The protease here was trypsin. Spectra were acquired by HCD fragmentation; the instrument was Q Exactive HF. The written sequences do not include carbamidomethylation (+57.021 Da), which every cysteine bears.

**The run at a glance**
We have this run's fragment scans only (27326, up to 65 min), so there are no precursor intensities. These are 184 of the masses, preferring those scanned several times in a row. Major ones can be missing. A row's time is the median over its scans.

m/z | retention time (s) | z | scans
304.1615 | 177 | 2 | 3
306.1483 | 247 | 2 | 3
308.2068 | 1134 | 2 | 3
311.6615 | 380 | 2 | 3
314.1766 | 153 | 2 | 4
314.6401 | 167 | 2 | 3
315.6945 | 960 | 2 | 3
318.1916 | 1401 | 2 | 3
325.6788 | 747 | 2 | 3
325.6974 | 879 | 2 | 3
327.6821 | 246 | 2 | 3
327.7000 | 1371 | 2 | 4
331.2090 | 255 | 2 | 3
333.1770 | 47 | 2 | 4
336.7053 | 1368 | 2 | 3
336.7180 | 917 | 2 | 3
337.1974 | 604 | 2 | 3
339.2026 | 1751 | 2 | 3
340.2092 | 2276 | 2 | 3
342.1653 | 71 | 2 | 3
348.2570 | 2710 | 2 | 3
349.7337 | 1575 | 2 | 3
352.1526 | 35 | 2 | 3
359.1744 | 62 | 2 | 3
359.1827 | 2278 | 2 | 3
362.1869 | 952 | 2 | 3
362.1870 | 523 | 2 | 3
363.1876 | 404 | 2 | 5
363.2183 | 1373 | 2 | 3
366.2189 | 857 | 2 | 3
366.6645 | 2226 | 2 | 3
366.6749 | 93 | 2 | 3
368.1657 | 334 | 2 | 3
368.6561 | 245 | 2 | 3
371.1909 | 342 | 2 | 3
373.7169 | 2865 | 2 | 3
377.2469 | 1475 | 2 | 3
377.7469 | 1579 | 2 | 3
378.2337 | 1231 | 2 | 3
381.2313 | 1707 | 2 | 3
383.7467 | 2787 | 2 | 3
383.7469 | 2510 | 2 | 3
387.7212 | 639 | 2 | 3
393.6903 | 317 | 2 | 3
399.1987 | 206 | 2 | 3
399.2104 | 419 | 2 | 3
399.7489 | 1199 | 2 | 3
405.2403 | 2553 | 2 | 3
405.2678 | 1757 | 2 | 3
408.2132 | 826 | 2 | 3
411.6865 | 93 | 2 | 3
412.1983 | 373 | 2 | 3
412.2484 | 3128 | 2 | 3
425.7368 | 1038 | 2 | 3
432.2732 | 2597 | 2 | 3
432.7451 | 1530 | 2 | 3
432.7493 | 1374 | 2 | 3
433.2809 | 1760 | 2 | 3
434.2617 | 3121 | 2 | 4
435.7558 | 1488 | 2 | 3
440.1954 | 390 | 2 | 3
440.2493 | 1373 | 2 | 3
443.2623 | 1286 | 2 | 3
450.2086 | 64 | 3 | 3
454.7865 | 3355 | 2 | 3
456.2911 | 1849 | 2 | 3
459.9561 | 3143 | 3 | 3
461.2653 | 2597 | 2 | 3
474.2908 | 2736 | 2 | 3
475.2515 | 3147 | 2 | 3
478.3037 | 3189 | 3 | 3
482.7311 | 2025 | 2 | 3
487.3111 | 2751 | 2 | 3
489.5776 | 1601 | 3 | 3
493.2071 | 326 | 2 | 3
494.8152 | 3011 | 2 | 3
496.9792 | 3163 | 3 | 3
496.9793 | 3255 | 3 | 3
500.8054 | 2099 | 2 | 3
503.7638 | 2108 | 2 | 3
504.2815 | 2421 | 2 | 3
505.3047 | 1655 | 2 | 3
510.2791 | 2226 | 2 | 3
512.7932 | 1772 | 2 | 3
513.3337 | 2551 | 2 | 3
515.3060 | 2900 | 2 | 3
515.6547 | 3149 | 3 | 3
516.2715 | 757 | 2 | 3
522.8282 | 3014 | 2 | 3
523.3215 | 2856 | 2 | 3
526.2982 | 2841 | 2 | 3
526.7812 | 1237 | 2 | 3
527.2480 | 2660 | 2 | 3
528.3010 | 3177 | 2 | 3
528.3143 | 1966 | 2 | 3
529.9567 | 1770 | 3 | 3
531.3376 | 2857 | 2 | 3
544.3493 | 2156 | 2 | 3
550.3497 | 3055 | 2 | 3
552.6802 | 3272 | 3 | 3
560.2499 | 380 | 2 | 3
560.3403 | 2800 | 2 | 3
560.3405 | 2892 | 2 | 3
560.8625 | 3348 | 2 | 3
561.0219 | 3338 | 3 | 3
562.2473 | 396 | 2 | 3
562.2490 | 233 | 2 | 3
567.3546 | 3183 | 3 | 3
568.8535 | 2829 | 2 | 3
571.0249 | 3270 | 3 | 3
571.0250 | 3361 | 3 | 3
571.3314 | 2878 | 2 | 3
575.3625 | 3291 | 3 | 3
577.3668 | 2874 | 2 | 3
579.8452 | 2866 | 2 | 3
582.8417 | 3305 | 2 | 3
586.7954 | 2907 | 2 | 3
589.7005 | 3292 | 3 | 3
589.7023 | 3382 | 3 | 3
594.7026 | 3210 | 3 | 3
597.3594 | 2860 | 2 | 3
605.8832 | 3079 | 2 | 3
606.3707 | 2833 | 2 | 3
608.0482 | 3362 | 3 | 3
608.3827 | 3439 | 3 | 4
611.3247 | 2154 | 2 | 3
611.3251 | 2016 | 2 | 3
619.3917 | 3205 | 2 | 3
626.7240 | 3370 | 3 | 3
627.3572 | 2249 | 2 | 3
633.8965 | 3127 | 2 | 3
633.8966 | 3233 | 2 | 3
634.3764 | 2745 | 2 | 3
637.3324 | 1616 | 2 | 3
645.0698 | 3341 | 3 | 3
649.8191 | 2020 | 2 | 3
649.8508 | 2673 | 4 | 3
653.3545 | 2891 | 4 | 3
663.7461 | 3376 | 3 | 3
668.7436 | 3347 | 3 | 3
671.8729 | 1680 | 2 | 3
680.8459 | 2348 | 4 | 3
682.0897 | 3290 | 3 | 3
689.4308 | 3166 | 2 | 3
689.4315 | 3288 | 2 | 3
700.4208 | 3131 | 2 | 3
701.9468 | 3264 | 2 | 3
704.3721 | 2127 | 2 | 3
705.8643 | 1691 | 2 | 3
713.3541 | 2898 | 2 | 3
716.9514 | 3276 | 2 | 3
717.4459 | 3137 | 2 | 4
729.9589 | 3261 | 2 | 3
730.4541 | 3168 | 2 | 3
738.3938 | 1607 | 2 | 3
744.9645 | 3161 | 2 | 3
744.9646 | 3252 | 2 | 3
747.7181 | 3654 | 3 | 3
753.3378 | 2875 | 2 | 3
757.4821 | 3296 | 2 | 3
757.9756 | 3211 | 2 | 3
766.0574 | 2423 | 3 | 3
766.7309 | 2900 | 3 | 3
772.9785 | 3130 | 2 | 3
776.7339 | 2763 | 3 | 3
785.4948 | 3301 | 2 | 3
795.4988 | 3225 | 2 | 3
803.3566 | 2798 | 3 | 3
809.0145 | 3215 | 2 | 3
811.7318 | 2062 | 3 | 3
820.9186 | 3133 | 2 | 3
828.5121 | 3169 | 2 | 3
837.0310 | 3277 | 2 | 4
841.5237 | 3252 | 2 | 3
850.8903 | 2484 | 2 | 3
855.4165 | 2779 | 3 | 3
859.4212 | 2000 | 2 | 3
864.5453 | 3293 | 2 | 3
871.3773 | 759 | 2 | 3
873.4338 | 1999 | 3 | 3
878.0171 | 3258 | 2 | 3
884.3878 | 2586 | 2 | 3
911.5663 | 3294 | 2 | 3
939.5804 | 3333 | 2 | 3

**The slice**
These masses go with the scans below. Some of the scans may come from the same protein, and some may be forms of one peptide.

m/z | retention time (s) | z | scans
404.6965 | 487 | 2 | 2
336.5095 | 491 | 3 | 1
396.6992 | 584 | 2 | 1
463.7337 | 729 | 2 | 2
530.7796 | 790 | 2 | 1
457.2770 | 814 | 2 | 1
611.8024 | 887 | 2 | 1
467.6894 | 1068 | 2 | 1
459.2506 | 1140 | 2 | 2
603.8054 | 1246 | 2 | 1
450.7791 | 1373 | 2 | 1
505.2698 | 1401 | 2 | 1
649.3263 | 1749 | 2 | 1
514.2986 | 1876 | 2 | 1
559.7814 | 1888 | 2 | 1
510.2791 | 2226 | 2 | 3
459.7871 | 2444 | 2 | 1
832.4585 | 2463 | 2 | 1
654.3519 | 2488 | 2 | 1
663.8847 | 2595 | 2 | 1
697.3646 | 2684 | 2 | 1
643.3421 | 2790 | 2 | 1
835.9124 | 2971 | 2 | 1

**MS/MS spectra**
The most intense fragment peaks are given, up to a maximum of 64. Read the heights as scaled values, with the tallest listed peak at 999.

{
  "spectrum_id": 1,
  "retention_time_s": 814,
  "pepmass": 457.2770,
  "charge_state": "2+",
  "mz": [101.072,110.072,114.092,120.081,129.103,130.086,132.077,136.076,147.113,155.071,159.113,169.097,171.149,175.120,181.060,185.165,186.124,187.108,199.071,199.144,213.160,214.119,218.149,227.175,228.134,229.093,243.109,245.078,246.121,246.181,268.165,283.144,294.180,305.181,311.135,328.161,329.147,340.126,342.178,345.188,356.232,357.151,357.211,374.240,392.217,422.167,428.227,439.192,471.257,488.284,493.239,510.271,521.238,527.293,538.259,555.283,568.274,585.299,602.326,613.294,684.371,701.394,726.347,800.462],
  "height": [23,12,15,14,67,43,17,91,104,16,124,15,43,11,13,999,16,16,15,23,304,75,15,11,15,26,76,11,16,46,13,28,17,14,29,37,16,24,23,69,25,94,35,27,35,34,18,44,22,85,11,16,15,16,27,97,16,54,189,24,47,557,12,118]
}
Proposed sequence: LVVNNQVK
Confidence: almost certain, 99%
Could also be: none
What each peak is: Imm-Q (101.072); y_1-H2O (129.103); y_1-NH3 (130.086); y_1 (147.113); VV-CO internal (171.149); a_2 (185.165); VN-CO internal (186.124); VV internal (199.144); b_2 (213.160); VN internal (214.119); QV internal (228.134); NN internal (229.093); NQ internal (243.109); y_2 (246.181); VNN internal (328.161); NQV internal (342.178); y_3-H2O (356.232); NNQ internal (357.151); y_3-NH3 (357.211); y_3 (374.240); y_7-NH3(2+) (392.217); y_4-NH3 (471.257); y_4 (488.284); y_5-NH3 (585.299); y_5 (602.326); y_6-NH3 (684.371); y_6 (701.394); y_7 (800.462)

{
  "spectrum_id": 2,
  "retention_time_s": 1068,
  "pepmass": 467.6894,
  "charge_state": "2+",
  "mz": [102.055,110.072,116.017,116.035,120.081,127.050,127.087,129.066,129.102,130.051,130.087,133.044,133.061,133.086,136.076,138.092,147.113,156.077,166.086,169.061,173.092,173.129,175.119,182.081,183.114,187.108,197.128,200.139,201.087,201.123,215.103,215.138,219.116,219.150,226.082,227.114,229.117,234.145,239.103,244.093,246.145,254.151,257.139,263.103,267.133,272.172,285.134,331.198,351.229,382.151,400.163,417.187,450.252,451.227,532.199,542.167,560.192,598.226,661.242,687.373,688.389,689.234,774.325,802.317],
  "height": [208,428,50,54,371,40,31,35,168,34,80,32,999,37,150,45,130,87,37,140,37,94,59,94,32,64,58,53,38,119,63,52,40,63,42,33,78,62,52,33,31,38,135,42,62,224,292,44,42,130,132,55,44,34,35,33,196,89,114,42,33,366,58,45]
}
Proposed sequence: HFDCEIN
Confidence: almost certain, 98%
Could also be: none
What each peak is: Imm-E (102.055); Imm-H (110.072); y_1-NH3 (116.035); Imm-F (120.081); Imm-C(cam) (133.044); y_1 (133.061); y_2-NH3 (229.117); y_2 (246.145); a_2 (257.139); FD internal (263.103); b_2 (285.134); b_3-H2O (382.151); b_3 (400.163); a_4 (532.199); b_4 (560.192); a_5 (661.242); b_5 (689.234); a_6 (774.325); b_6 (802.317)

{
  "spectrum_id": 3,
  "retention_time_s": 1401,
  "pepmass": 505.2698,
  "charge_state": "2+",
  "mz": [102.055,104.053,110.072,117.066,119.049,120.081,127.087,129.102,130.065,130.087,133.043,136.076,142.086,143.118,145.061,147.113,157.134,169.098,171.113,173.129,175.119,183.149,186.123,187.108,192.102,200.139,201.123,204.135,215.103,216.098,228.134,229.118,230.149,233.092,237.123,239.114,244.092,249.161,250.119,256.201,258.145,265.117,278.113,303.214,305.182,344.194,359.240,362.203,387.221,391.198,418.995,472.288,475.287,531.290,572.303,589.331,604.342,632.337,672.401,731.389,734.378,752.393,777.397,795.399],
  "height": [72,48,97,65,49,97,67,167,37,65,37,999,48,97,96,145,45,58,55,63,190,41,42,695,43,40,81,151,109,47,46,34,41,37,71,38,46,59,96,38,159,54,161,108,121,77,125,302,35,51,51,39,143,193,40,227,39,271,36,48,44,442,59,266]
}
Proposed sequence: SGIYNIGTGK
Confidence: almost certain, 99%
Could also be: none
What each peak is: a_2 (117.066); y_1-H2O (129.102); y_1-NH3 (130.087); Imm-Y (136.076); GI-CO internal (143.118); b_2 (145.061); y_1 (147.113); GI internal (171.113); y_2-H2O (186.123); y_2-NH3 (187.108); NI-CO internal (200.139); y_2 (204.135); GTG internal (216.098); NI internal (228.134); a_3 (230.149); YN-CO internal (250.119); b_3 (258.145); YN internal (278.113); y_3 (305.182); y_4-H2O (344.194); y_4 (362.203); IYN internal (391.198); y_5 (475.287); y_6-NH3 (572.303); y_6 (589.331); y_7-H2O (734.378); y_7 (752.393)

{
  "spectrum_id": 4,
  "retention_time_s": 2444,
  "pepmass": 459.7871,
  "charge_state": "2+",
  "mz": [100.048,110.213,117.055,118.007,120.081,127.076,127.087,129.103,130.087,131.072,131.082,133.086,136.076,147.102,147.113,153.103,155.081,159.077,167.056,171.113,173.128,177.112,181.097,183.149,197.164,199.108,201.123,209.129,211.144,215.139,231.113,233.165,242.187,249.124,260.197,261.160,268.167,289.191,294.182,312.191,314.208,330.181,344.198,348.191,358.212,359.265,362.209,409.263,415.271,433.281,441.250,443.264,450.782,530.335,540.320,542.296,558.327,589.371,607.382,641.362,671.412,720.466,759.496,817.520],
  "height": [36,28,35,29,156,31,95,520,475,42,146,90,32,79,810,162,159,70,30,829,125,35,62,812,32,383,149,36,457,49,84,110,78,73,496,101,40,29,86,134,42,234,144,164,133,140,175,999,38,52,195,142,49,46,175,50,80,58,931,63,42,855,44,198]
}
Proposed sequence: TPLFTVLK
Confidence: almost certain, 99%
Could also be: none
What each peak is: Imm-F (120.081); y_1-H2O (129.103); y_1-NH3 (130.087); y_1 (147.113); a_2 (171.113); TV-CO internal (173.128); b_2-H2O (181.097); PL-CO internal (183.149); b_2 (199.108); TV internal (201.123); PL internal (211.144); FT-H2O internal (231.113); LF-CO internal (233.165); y_2-H2O (242.187); FT internal (249.124); y_2 (260.197); LF internal (261.160); b_3-H2O (294.182); b_3 (312.191); TVL internal (314.208); FTV-H2O internal (330.181); LFT-H2O internal (344.198); FTV internal (348.191); PLF internal (358.212); y_3 (359.265); LFT internal (362.209); y_7(2+) (409.263); b_4-H2O (441.250); precursor-H2O(2+) (450.782); b_5-H2O (542.296); PLFTV internal (558.327); y_5-H2O (589.371); y_5 (607.382); b_6-H2O (641.362); PLFTVL internal (671.412); y_6 (720.466); y_7 (817.520)

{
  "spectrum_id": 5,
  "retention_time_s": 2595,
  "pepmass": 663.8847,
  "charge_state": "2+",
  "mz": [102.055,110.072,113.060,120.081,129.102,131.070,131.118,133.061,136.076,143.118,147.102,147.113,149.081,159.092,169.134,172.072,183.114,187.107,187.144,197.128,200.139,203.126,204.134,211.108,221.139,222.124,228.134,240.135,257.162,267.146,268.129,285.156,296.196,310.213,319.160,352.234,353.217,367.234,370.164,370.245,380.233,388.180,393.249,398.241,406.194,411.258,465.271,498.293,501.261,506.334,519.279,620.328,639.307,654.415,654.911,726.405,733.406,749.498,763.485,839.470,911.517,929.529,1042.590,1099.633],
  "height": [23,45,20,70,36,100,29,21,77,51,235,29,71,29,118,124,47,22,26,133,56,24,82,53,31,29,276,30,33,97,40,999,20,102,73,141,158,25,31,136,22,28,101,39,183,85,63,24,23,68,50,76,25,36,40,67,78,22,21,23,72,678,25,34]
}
Proposed sequence: INGIPVLTISN(+0.98)GK
Confidence: almost certain, 99%
Could also be: none
What each peak is: y_1-H2O (129.102); y_1 (147.113); PV-CO internal (169.134); NG internal (172.072); y_2-NH3 (187.107); PV internal (197.128); a_2 (200.139); y_2 (204.134); b_2-NH3 (211.108); b_2 (228.134); a_3 (257.162); b_3-H2O (267.146); b_3-NH3 (268.129); b_3 (285.156); IPV internal (310.213); y_3 (319.160); GIPV internal (367.234); a_4 (370.245); b_4-H2O (380.233); y_4-H2O (388.180); b_4 (398.241); y_4 (406.194); PVLT internal (411.258); y_9(2+) (465.271); y_5-H2O (501.261); y_5 (519.279); y_6 (620.328); y_7 (733.406); y_9-H2O (911.517); y_9 (929.529); y_11 (1099.633)

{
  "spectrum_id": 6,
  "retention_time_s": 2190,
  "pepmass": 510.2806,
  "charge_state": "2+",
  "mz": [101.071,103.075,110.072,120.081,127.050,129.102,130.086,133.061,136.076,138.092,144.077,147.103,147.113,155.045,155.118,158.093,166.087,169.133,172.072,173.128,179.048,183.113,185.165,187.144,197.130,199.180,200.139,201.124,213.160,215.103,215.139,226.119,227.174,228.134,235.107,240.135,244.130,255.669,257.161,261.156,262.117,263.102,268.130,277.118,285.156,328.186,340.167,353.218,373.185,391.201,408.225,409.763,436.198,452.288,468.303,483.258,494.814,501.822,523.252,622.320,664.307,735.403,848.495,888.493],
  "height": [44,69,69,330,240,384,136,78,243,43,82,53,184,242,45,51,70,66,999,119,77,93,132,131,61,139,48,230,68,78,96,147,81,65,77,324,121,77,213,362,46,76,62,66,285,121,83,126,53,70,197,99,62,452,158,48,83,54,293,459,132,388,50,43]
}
Proposed sequence: GNILVDFNK
Confidence: almost certain, 99%
Could also be: none
What each peak is: Imm-F (120.081); y_1-H2O (129.102); y_1-NH3 (130.086); a_2 (144.077); y_1 (147.113); b_2-NH3 (155.045); b_2 (172.072); LV-CO internal (185.165); IL-CO internal (199.180); NI-CO internal (200.139); LV internal (213.160); VD internal (215.103); IL internal (227.174); NI internal (228.134); DF-CO internal (235.107); y_2-NH3 (244.130); a_3 (257.161); y_2 (261.156); FN internal (262.117); DF internal (263.102); b_3-NH3 (268.130); b_3 (285.156); LVD internal (328.186); y_3-NH3 (391.201); y_3 (408.225); y_4 (523.252); y_5 (622.320); y_6 (735.403); y_7 (848.495)

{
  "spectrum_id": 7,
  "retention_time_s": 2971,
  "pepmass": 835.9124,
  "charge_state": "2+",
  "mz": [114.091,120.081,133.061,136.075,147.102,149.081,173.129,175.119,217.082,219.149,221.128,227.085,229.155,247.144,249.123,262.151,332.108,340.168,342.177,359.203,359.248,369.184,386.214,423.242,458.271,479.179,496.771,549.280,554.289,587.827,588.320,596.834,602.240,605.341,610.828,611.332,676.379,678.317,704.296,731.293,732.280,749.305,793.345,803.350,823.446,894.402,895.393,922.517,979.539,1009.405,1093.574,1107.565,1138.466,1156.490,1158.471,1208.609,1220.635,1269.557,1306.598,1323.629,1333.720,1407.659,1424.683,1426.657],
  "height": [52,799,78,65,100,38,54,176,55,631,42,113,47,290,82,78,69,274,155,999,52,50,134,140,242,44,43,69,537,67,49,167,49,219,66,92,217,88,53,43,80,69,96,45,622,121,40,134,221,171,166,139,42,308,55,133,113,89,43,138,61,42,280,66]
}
Proposed sequence: VFTDDNGVFAFVPSR
Confidence: almost certain, 99%
Could also be: none
What each peak is: Imm-F (120.081); y_1 (175.119); TD internal (217.082); a_2 (219.149); FT-CO internal (221.128); b_2 (247.144); FT internal (249.123); y_2 (262.151); TDD internal (332.108); y_3-NH3 (342.177); y_3 (359.203); y_4 (458.271); FTDD internal (479.179); y_5-NH3 (588.320); y_5 (605.341); y_6 (676.379); b_7-H2O (731.293); b_7-NH3 (732.280); b_7 (749.305); y_7 (823.446); y_8 (922.517); y_9 (979.539); y_10 (1093.574); y_11 (1208.609); y_12-NH3 (1306.598); y_12 (1323.629); y_13-NH3 (1407.659); y_13 (1424.683)

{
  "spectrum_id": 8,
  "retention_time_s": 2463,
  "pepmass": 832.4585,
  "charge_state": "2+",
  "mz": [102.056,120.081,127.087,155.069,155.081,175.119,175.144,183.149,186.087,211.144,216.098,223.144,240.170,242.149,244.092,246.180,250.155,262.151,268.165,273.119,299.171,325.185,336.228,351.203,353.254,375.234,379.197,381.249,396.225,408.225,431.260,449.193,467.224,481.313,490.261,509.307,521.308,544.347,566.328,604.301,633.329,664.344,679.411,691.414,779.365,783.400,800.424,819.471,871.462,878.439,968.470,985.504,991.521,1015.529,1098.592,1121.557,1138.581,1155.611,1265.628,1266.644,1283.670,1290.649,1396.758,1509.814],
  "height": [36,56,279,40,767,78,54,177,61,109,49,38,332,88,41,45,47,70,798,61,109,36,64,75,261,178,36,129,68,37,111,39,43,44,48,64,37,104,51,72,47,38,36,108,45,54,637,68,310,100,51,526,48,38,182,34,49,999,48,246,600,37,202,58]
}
Proposed sequence: GPIIQGLNAPVNDLSR
Confidence: almost certain, 99%
Could also be: none
What each peak is: a_2 (127.087); b_2 (155.081); y_1 (175.119); PI-CO internal (183.149); QG internal (186.087); PI internal (211.144); a_3 (240.170); IQ internal (242.149); b_3-H2O (250.155); y_2 (262.151); b_3 (268.165); IQG internal (299.171); a_4 (353.254); y_3 (375.234); b_4 (381.249); LNAP internal (396.225); a_5 (481.313); y_4 (490.261); b_5 (509.307); b_6 (566.328); y_5 (604.301); y_12-H2O(2+) (633.329); b_7 (679.411); y_7-NH3 (783.400); y_7 (800.424); y_8 (871.462); y_9-NH3 (968.470); y_9 (985.504); y_10 (1098.592); y_11-NH3 (1138.581); y_11 (1155.611); y_12-NH3 (1266.644); y_12 (1283.670); y_13 (1396.758)

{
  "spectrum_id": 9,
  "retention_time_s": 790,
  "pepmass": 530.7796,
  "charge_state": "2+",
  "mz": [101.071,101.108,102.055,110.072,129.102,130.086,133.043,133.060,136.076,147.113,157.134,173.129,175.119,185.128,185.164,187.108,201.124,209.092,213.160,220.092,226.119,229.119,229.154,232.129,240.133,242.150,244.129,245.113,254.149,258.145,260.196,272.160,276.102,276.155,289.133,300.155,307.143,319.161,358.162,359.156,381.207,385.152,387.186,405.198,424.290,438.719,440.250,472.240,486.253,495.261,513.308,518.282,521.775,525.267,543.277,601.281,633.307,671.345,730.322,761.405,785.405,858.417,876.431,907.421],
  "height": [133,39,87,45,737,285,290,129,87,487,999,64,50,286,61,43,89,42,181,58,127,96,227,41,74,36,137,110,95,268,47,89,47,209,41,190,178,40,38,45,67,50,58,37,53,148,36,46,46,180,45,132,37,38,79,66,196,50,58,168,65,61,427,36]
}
Proposed sequence: ALDKDLEEK
Confidence: almost certain, 99%
Could also be: none
What each peak is: Imm-K (101.108); Imm-E (102.055); y_1-H2O (129.102); y_1-NH3 (130.086); y_1 (147.113); a_2 (157.134); b_2 (185.128); LD-CO internal (201.124); LD internal (229.119); DK internal (244.129); y_2-H2O (258.145); a_3 (272.160); y_2 (276.155); b_3 (300.155); DLE internal (358.162); DKD internal (359.156); y_6(2+) (381.207); y_3-H2O (387.186); y_3 (405.198); y_7(2+) (438.719); LDKD internal (472.240); y_8-H2O(2+) (486.253); y_8(2+) (495.261); y_4 (518.282); precursor-H2O(2+) (521.775); b_5-H2O (525.267); b_5 (543.277); y_5 (633.307); y_6 (761.405); b_7 (785.405); y_7-H2O (858.417); y_7 (876.431)

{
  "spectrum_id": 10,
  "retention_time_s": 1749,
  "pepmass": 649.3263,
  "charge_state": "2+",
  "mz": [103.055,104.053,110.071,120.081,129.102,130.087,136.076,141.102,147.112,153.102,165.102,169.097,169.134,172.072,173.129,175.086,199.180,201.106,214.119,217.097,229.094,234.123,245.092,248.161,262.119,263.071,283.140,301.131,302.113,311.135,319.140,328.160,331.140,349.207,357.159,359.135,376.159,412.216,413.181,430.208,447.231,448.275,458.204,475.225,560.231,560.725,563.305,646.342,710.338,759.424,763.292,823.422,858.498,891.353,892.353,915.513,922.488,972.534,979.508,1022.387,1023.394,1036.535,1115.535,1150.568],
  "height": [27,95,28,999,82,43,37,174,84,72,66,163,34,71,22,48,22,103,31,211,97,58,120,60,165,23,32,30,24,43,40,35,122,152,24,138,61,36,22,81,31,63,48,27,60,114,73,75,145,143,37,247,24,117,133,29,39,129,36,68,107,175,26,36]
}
Proposed sequence: FNGGVIM(+15.99)DVTTK
Confidence: almost certain, 99%
Could also be: none
What each peak is: Imm-M (104.053); Imm-F (120.081); y_1-H2O (129.102); y_1-NH3 (130.087); y_1 (147.112); NG internal (172.072); GGV internal (214.119); NGG internal (229.094); a_2 (234.123); b_2-NH3 (245.092); y_2 (248.161); b_2 (262.119); M(+15.99)D internal (263.071); b_3-H2O (301.131); b_3-NH3 (302.113); b_3 (319.140); NGGV internal (328.160); y_3 (349.207); b_4-NH3 (359.135); b_4 (376.159); y_7(2+) (412.216); a_5 (447.231); y_4 (448.275); b_5-NH3 (458.204); b_5 (475.225); y_5 (563.305); y_6-CH4SO (646.342); y_6 (710.338); y_7-CH4SO (759.424); y_7 (823.422); y_9-CH4SO (915.513); y_8 (922.488); y_10-CH4SO (972.534); y_9 (979.508); y_10 (1036.535); y_11 (1150.568)

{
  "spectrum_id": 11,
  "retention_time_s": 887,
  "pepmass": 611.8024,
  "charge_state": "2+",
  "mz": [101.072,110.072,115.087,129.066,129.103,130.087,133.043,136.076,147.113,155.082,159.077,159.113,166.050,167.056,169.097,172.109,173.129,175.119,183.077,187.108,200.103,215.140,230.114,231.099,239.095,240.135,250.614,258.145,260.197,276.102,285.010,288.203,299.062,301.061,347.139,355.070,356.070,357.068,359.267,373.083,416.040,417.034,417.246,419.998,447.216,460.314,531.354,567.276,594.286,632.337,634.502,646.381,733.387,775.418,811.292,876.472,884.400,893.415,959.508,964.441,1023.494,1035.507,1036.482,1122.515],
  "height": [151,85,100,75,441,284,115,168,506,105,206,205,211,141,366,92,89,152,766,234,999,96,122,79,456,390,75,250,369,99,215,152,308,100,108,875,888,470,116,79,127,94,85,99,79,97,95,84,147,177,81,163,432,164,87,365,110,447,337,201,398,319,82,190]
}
Proposed sequence: AQM(+15.99)TEDATVIK
Confidence: almost certain, 99%
Could also be: none
What each peak is: Imm-Q (101.072); y_1-H2O (129.103); y_1-NH3 (130.087); y_1 (147.113); a_2 (172.109); b_2-NH3 (183.077); b_2 (200.103); y_2 (260.197); b_3 (347.139); y_3 (359.267); y_4 (460.314); y_5 (531.354); y_10-H2O(2+) (567.276); y_6 (646.381); y_7 (775.418); y_8 (876.472); y_9-CH4SO (959.508); y_9 (1023.494)

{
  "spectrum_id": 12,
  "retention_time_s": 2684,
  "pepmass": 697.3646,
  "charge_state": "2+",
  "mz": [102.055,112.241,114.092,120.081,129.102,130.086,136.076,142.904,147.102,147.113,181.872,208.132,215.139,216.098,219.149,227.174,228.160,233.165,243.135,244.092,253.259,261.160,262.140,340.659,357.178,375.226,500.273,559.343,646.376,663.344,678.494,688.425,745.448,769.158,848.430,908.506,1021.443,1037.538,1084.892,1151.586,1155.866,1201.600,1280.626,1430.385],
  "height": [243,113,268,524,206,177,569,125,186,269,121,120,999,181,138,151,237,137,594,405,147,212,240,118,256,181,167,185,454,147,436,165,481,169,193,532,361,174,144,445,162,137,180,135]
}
Proposed sequence: IENEYVSALLDK
Confidence: almost certain, 99%
Could also be: none
What each peak is: Imm-E (102.055); y_1-H2O (129.102); y_1-NH3 (130.086); Imm-Y (136.076); y_1 (147.113); a_2 (215.139); EN-CO internal (216.098); LL internal (227.174); b_2 (243.135); EN internal (244.092); y_2 (262.140); b_3 (357.178); y_3 (375.226); y_5 (559.343); y_6 (646.376); y_7 (745.448); y_8 (908.506); y_9 (1037.538); y_10 (1151.586); y_11 (1280.626)

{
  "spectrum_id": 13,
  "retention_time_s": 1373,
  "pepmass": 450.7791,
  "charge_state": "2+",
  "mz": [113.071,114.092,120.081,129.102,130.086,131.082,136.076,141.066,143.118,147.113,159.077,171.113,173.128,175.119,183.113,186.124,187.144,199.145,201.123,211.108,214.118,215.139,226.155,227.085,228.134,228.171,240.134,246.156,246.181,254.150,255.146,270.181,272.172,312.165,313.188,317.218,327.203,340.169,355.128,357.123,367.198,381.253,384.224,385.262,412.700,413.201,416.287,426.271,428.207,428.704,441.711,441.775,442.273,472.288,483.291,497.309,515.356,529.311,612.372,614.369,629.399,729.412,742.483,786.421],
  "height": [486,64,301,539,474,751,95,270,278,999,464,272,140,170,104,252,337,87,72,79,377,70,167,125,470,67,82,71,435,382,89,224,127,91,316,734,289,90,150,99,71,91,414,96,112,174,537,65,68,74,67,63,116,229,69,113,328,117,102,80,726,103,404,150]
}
Proposed sequence: GTLNVVAVK
Confidence: almost certain, 99%
Could also be: none
What each peak is: y_1-H2O (129.102); y_1-NH3 (130.086); a_2 (131.082); b_2-H2O (141.066); VA-CO internal (143.118); y_1 (147.113); b_2 (159.077); VA internal (171.113); NV-CO internal (186.124); TL-CO internal (187.144); VV internal (199.145); NV internal (214.118); TL internal (215.139); LN internal (228.134); y_2-H2O (228.171); y_2 (246.181); b_3-H2O (254.150); VVA internal (270.181); NVV internal (313.188); y_3 (317.218); LNV internal (327.203); NVVA internal (384.224); y_4 (416.287); LNVV internal (426.271); precursor-H2O(2+) (441.775); y_5 (515.356); y_6-NH3 (612.372); y_6 (629.399); y_7 (742.483)

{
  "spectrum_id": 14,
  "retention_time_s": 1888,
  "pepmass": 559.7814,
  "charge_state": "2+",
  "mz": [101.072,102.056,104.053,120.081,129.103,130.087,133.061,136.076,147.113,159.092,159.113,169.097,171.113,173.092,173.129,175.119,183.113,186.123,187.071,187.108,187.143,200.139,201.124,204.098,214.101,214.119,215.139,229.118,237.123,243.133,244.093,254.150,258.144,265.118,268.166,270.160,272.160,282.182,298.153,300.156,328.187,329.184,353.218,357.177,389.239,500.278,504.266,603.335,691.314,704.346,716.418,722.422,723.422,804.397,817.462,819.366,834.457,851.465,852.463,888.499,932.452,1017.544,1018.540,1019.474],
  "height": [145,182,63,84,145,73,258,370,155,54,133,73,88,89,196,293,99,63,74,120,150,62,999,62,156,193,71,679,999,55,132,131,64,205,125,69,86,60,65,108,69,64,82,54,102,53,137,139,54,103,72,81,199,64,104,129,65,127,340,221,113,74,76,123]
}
Proposed sequence: VSLDALEEDK
Confidence: highly likely, 90%
Could also be: none
What each peak is: Imm-E (102.056); y_1-H2O (129.103); y_1-NH3 (130.087); y_1 (147.113); a_2 (159.113); b_2-H2O (169.097); b_2 (187.108); b_3-H2O (282.182); y_6 (704.346); y_7 (819.366); y_8 (932.452); y_9 (1019.474)
Likely interfering peptide: VEATIVDLEK, 2+, precursor 558.81. Ions: b_2 (229.118); b_3 (300.156); y_3 (389.239); y_4 (504.266); y_5 (603.335); y_6 (716.418); y_7 (817.462); y_8 (888.499); y_9 (1017.544)

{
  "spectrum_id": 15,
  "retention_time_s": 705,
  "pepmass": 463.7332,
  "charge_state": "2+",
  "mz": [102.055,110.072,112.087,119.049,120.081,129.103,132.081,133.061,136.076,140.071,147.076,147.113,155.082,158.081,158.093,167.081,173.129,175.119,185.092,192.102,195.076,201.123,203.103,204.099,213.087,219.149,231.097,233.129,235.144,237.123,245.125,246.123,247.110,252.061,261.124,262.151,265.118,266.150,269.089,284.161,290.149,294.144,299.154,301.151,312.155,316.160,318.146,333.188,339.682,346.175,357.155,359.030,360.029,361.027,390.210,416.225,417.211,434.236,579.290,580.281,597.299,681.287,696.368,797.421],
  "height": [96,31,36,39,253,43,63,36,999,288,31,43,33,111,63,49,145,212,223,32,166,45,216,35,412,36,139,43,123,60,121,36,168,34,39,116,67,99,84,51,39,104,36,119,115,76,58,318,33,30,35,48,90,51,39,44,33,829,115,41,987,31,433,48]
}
Proposed sequence: ETVYTASR
Confidence: almost certain, 99%
Could also be: none
What each peak is: a_1 (102.055); Imm-R-NH3 (112.087); Imm-Y (136.076); y_1-NH3 (158.093); TV-CO internal (173.129); y_1 (175.119); TV internal (201.123); a_2 (203.103); b_2-H2O (213.087); b_2 (231.097); YT-CO internal (237.123); y_2-NH3 (245.125); YT-H2O internal (247.110); y_2 (262.151); YT internal (265.118); y_5-H2O(2+) (290.149); y_5(2+) (299.154); b_3-H2O (312.155); y_3-NH3 (316.160); y_3 (333.188); y_6-H2O(2+) (339.682); y_7-H2O(2+) (390.210); y_4-H2O (416.225); y_4-NH3 (417.211); y_4 (434.236); y_5-H2O (579.290); y_5 (597.299); y_6 (696.368); y_7 (797.421)

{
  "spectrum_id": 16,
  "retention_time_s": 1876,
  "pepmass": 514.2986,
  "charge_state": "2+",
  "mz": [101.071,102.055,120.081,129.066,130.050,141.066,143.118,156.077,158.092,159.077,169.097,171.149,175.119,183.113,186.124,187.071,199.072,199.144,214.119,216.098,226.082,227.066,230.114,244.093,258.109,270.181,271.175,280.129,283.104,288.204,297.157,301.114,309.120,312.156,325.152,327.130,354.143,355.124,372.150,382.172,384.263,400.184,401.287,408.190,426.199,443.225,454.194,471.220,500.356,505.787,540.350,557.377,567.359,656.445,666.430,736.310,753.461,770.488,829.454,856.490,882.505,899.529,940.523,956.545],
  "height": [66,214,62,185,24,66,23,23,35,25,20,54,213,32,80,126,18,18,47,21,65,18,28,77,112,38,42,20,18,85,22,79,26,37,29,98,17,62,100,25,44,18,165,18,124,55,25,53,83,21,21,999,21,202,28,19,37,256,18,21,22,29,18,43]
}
Proposed sequence: QGADVVAVIR
Confidence: almost certain, 98%
Could also be: none
What each peak is: a_1 (101.071); GA internal (129.066); a_2 (158.092); AD-CO internal (159.077); VV-CO internal (171.149); y_1 (175.119); AD internal (187.071); VV internal (199.144); GAD internal (244.093); VVA internal (270.181); y_2-NH3 (271.175); y_2 (288.204); b_4-H2O (354.143); b_4-NH3 (355.124); b_4 (372.150); a_5 (443.225); b_5-NH3 (454.194); b_5 (471.220); precursor-NH3(2+) (505.787); y_5-NH3 (540.350); y_5 (557.377); y_6 (656.445); y_7-H2O (753.461); y_9-NH3 (882.505); y_9 (899.529)

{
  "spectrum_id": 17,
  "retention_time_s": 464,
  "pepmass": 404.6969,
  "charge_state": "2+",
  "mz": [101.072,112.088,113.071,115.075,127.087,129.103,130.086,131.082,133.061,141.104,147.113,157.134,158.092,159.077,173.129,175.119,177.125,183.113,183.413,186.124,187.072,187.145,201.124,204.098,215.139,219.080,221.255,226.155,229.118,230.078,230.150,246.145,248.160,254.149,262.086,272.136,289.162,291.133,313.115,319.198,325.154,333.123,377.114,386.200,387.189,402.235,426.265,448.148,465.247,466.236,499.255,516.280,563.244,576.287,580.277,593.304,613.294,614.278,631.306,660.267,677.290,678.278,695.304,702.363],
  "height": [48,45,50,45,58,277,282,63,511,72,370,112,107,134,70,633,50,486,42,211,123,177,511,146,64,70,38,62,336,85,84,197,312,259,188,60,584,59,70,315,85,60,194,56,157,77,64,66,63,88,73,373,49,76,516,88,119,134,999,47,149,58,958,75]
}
Proposed sequence: LDNAM(+15.99)TK
Confidence: almost certain, 98%
Could also be: none
What each peak is: y_1-H2O (129.103); y_1-NH3 (130.086); y_1 (147.113); a_2 (201.124); b_2 (229.118); y_2-H2O (230.150); y_2 (248.160); b_3-H2O (325.154); NAM(+15.99) internal (333.123); y_4-CH4SO (402.235); DNAM(+15.99) internal (448.148); y_4 (466.236); y_5-CH4SO (516.280); y_5 (580.277); y_6-CH4SO (631.306); y_6-H2O (677.290); y_6-NH3 (678.278); y_6 (695.304)

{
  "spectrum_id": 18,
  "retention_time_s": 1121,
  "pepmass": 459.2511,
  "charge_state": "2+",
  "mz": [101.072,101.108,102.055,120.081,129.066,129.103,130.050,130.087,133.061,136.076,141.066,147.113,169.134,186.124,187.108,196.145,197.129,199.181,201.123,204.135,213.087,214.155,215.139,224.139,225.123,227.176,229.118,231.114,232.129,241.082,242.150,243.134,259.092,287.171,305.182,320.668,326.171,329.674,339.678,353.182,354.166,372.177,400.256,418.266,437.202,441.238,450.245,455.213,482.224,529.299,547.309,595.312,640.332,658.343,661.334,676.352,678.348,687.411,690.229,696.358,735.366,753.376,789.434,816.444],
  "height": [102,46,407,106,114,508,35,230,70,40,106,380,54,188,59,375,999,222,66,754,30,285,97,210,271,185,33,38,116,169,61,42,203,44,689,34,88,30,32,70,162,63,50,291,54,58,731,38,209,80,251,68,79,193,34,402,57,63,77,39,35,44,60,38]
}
Proposed sequence: QLEELTGK
Confidence: almost certain, 99%
Could also be: none
What each peak is: a_1 (101.072); Imm-K (101.108); Imm-E (102.055); y_1-H2O (129.103); y_1-NH3 (130.087); y_1 (147.113); y_2-H2O (186.124); y_2-NH3 (187.108); LT-H2O internal (197.129); y_4-NH3(2+) (201.123); y_2 (204.135); a_2 (214.155); LT internal (215.139); b_2-H2O (224.139); b_2-NH3 (225.123); EE-H2O internal (241.082); b_2 (242.150); LE internal (243.134); EE internal (259.092); y_3-H2O (287.171); y_3 (305.182); y_6-H2O(2+) (329.674); b_3-H2O (353.182); b_3-NH3 (354.166); LEE internal (372.177); y_4-H2O (400.256); y_4 (418.266); precursor-H2O(2+) (450.245); b_4-H2O (482.224); y_5-H2O (529.299); y_5 (547.309); b_5-H2O (595.312); y_6-H2O (658.343); y_6 (676.352); b_6-H2O (696.358); b_7-H2O (753.376); y_7 (789.434)

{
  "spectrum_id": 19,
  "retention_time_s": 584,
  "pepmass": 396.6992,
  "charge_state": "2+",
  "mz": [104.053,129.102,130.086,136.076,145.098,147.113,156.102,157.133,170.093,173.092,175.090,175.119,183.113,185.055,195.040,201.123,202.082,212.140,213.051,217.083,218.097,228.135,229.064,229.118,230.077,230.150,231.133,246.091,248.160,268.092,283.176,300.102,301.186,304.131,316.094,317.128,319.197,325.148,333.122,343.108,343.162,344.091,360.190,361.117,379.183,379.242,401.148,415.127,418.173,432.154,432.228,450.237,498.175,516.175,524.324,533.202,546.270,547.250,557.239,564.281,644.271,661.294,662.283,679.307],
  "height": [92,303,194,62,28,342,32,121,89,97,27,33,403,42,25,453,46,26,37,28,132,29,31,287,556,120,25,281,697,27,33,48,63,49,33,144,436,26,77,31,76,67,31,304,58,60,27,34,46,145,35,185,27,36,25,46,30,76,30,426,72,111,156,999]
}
Relative to scan 17, this peptide measures about 16.00 Da lighter. The peaks in common include scan 17's b_2, y_1 and y_2. Shifted by that mass: scan 17's y_4 to 450.237, y_5 to 564.281, y_6 to 679.307.
Proposed sequence: LDNAMTK
Confidence: highly likely, 95%
Could also be: none
What each peak is: Imm-M (104.053); y_1-H2O (129.102); y_1-NH3 (130.086); y_1 (147.113); a_2 (201.123); DN-CO internal (202.082); b_2 (229.118); DN internal (230.077); y_2-H2O (230.150); y_2-NH3 (231.133); y_2 (248.160); AMT internal (304.131); NAM internal (317.128); b_3-H2O (325.148); b_3 (343.162); NAMT internal (418.173); DNAM internal (432.154); y_4-H2O (432.228); y_4 (450.237); y_5-H2O (546.270); y_5-NH3 (547.250); y_5 (564.281); y_6-H2O (661.294); y_6-NH3 (662.283); y_6 (679.307)

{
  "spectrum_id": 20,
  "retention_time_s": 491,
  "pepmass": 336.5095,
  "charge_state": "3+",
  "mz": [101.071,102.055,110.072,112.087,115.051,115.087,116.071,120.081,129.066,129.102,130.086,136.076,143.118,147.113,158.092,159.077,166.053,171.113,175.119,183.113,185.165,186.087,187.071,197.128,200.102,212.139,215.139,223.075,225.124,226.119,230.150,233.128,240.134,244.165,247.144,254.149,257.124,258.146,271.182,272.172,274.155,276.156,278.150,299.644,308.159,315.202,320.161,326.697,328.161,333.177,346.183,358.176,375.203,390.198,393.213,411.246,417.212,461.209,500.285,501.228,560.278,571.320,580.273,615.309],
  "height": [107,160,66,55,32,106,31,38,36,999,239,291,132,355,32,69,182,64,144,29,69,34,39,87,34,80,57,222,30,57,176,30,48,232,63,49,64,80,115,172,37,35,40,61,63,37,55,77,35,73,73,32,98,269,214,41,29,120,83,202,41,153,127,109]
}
Proposed sequence: TKYPQGGEK
Confidence: almost certain, 99%
Could also be: none
What each peak is: Imm-Q (101.071); Imm-E (102.055); y_1-H2O (129.102); y_1-NH3 (130.086); Imm-Y (136.076); y_1 (147.113); b_2-H2O (212.139); b_2 (230.150); y_2-H2O (258.146); y_2 (276.156); y_6-NH3(2+) (299.644); y_6(2+) (308.159); y_3 (333.177); b_7-NH3(2+) (358.176); b_3-H2O (375.203); y_4 (390.198); b_3 (393.213); y_5-NH3 (501.228); y_6 (615.309)

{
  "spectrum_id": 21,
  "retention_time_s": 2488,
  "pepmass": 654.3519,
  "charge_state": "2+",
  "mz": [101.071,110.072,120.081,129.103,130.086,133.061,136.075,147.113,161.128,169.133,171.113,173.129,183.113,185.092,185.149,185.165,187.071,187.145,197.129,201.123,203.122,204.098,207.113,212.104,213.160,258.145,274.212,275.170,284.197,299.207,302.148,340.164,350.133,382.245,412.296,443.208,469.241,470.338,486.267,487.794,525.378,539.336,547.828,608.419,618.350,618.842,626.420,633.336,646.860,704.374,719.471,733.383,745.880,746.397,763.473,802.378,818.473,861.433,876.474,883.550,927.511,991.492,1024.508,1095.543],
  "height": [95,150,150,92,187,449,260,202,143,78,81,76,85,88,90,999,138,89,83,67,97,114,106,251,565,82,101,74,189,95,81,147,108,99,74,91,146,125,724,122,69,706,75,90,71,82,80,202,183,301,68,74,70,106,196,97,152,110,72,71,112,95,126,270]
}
Proposed sequence: VIAYDLFPNQK
Confidence: almost certain, 99%
Could also be: none
What each peak is: Imm-Q (101.071); Imm-F (120.081); y_1-H2O (129.103); y_1-NH3 (130.086); Imm-Y (136.075); y_1 (147.113); a_2 (185.165); PN internal (212.104); b_2 (213.160); y_2-NH3 (258.145); y_2 (275.170); b_3 (284.197); PNQ internal (340.164); AYD internal (350.133); y_4-NH3 (469.241); y_4 (486.267); y_5 (633.336); y_8 (1024.508); y_9 (1095.543)

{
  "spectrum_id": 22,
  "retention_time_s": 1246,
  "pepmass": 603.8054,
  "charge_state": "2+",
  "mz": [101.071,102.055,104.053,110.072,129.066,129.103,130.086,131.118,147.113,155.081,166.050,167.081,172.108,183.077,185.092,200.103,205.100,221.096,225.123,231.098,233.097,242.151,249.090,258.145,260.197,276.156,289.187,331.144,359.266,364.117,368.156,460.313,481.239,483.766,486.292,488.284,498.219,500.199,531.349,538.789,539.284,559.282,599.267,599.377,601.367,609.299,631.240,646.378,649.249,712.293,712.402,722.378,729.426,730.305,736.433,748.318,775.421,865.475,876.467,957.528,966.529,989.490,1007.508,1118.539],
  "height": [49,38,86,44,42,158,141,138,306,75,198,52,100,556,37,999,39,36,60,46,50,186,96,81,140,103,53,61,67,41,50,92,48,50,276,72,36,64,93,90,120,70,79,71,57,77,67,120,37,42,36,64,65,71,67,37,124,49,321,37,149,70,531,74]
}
Relative to scan 11, this peptide measures about 15.99 Da lighter. Shared peaks include that scan's y_1, y_2, y_3, y_4, y_5, y_6, y_7 and y_8. Moved by the same mass: that scan's b_3 to 331.144, y_9 to 1007.508.
Proposed sequence: AQMTEDATVIK
Confidence: almost certain, 99%
Could also be: none
What each peak is: Imm-Q (101.071); Imm-E (102.055); Imm-M (104.053); y_1-H2O (129.103); y_1-NH3 (130.086); y_1 (147.113); a_2 (172.108); b_2-NH3 (183.077); b_2 (200.103); MT-CO internal (205.100); TE internal (231.098); MT internal (233.097); y_2 (260.197); b_3 (331.144); y_3 (359.266); y_4 (460.313); y_5 (531.349); y_10-H2O(2+) (559.282); y_6 (646.378); y_7 (775.421); y_8 (876.467); y_9-H2O (989.490); y_9 (1007.508); y_10-NH3 (1118.539)

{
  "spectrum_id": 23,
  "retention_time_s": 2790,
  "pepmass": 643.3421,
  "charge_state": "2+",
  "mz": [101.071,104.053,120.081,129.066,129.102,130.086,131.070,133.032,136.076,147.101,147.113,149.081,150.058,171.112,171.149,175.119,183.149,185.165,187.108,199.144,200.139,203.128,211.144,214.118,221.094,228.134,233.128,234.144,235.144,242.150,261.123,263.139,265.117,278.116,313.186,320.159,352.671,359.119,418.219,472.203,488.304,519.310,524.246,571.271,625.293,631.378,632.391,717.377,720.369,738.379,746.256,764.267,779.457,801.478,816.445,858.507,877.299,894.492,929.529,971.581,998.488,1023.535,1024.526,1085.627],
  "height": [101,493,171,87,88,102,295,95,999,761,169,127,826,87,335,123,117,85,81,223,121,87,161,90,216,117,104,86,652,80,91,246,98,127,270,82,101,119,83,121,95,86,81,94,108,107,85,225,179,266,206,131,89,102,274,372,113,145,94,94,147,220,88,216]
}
Proposed sequence: VYEDFLSVVSK
Confidence: highly likely, 90%
Could also be: none
What each peak is: Imm-F (120.081); y_1-H2O (129.102); y_1-NH3 (130.086); Imm-Y (136.076); y_1 (147.113); y_2 (234.144); a_2 (235.144); b_2 (263.139); y_5 (519.310); y_6 (632.391); y_7 (779.457); y_8 (894.492); y_9 (1023.535)

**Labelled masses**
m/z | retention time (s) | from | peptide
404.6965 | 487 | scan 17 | LDNAM(+15.99)TK
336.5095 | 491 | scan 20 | TKYPQGGEK
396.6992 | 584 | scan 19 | LDNAMTK
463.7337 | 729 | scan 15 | ETVYTASR
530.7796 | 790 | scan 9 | ALDKDLEEK
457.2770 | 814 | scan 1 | LVVNNQVK
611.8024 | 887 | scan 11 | AQM(+15.99)TEDATVIK
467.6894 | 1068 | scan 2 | HFDCEIN
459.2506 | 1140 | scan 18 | QLEELTGK
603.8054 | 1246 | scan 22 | AQMTEDATVIK
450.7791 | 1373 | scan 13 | GTLNVVAVK
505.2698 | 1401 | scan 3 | SGIYNIGTGK
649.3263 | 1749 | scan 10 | FNGGVIM(+15.99)DVTTK
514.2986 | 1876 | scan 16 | QGADVVAVIR
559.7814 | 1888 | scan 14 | VSLDALEEDK
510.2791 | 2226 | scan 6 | GNILVDFNK
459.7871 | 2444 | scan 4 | TPLFTVLK
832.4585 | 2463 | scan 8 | GPIIQGLNAPVNDLSR
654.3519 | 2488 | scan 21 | VIAYDLFPNQK
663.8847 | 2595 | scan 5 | INGIPVLTISN(+0.98)GK
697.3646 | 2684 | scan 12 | IENEYVSALLDK
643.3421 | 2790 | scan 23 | VYEDFLSVVSK
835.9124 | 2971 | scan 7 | VFTDDNGVFAFVPSR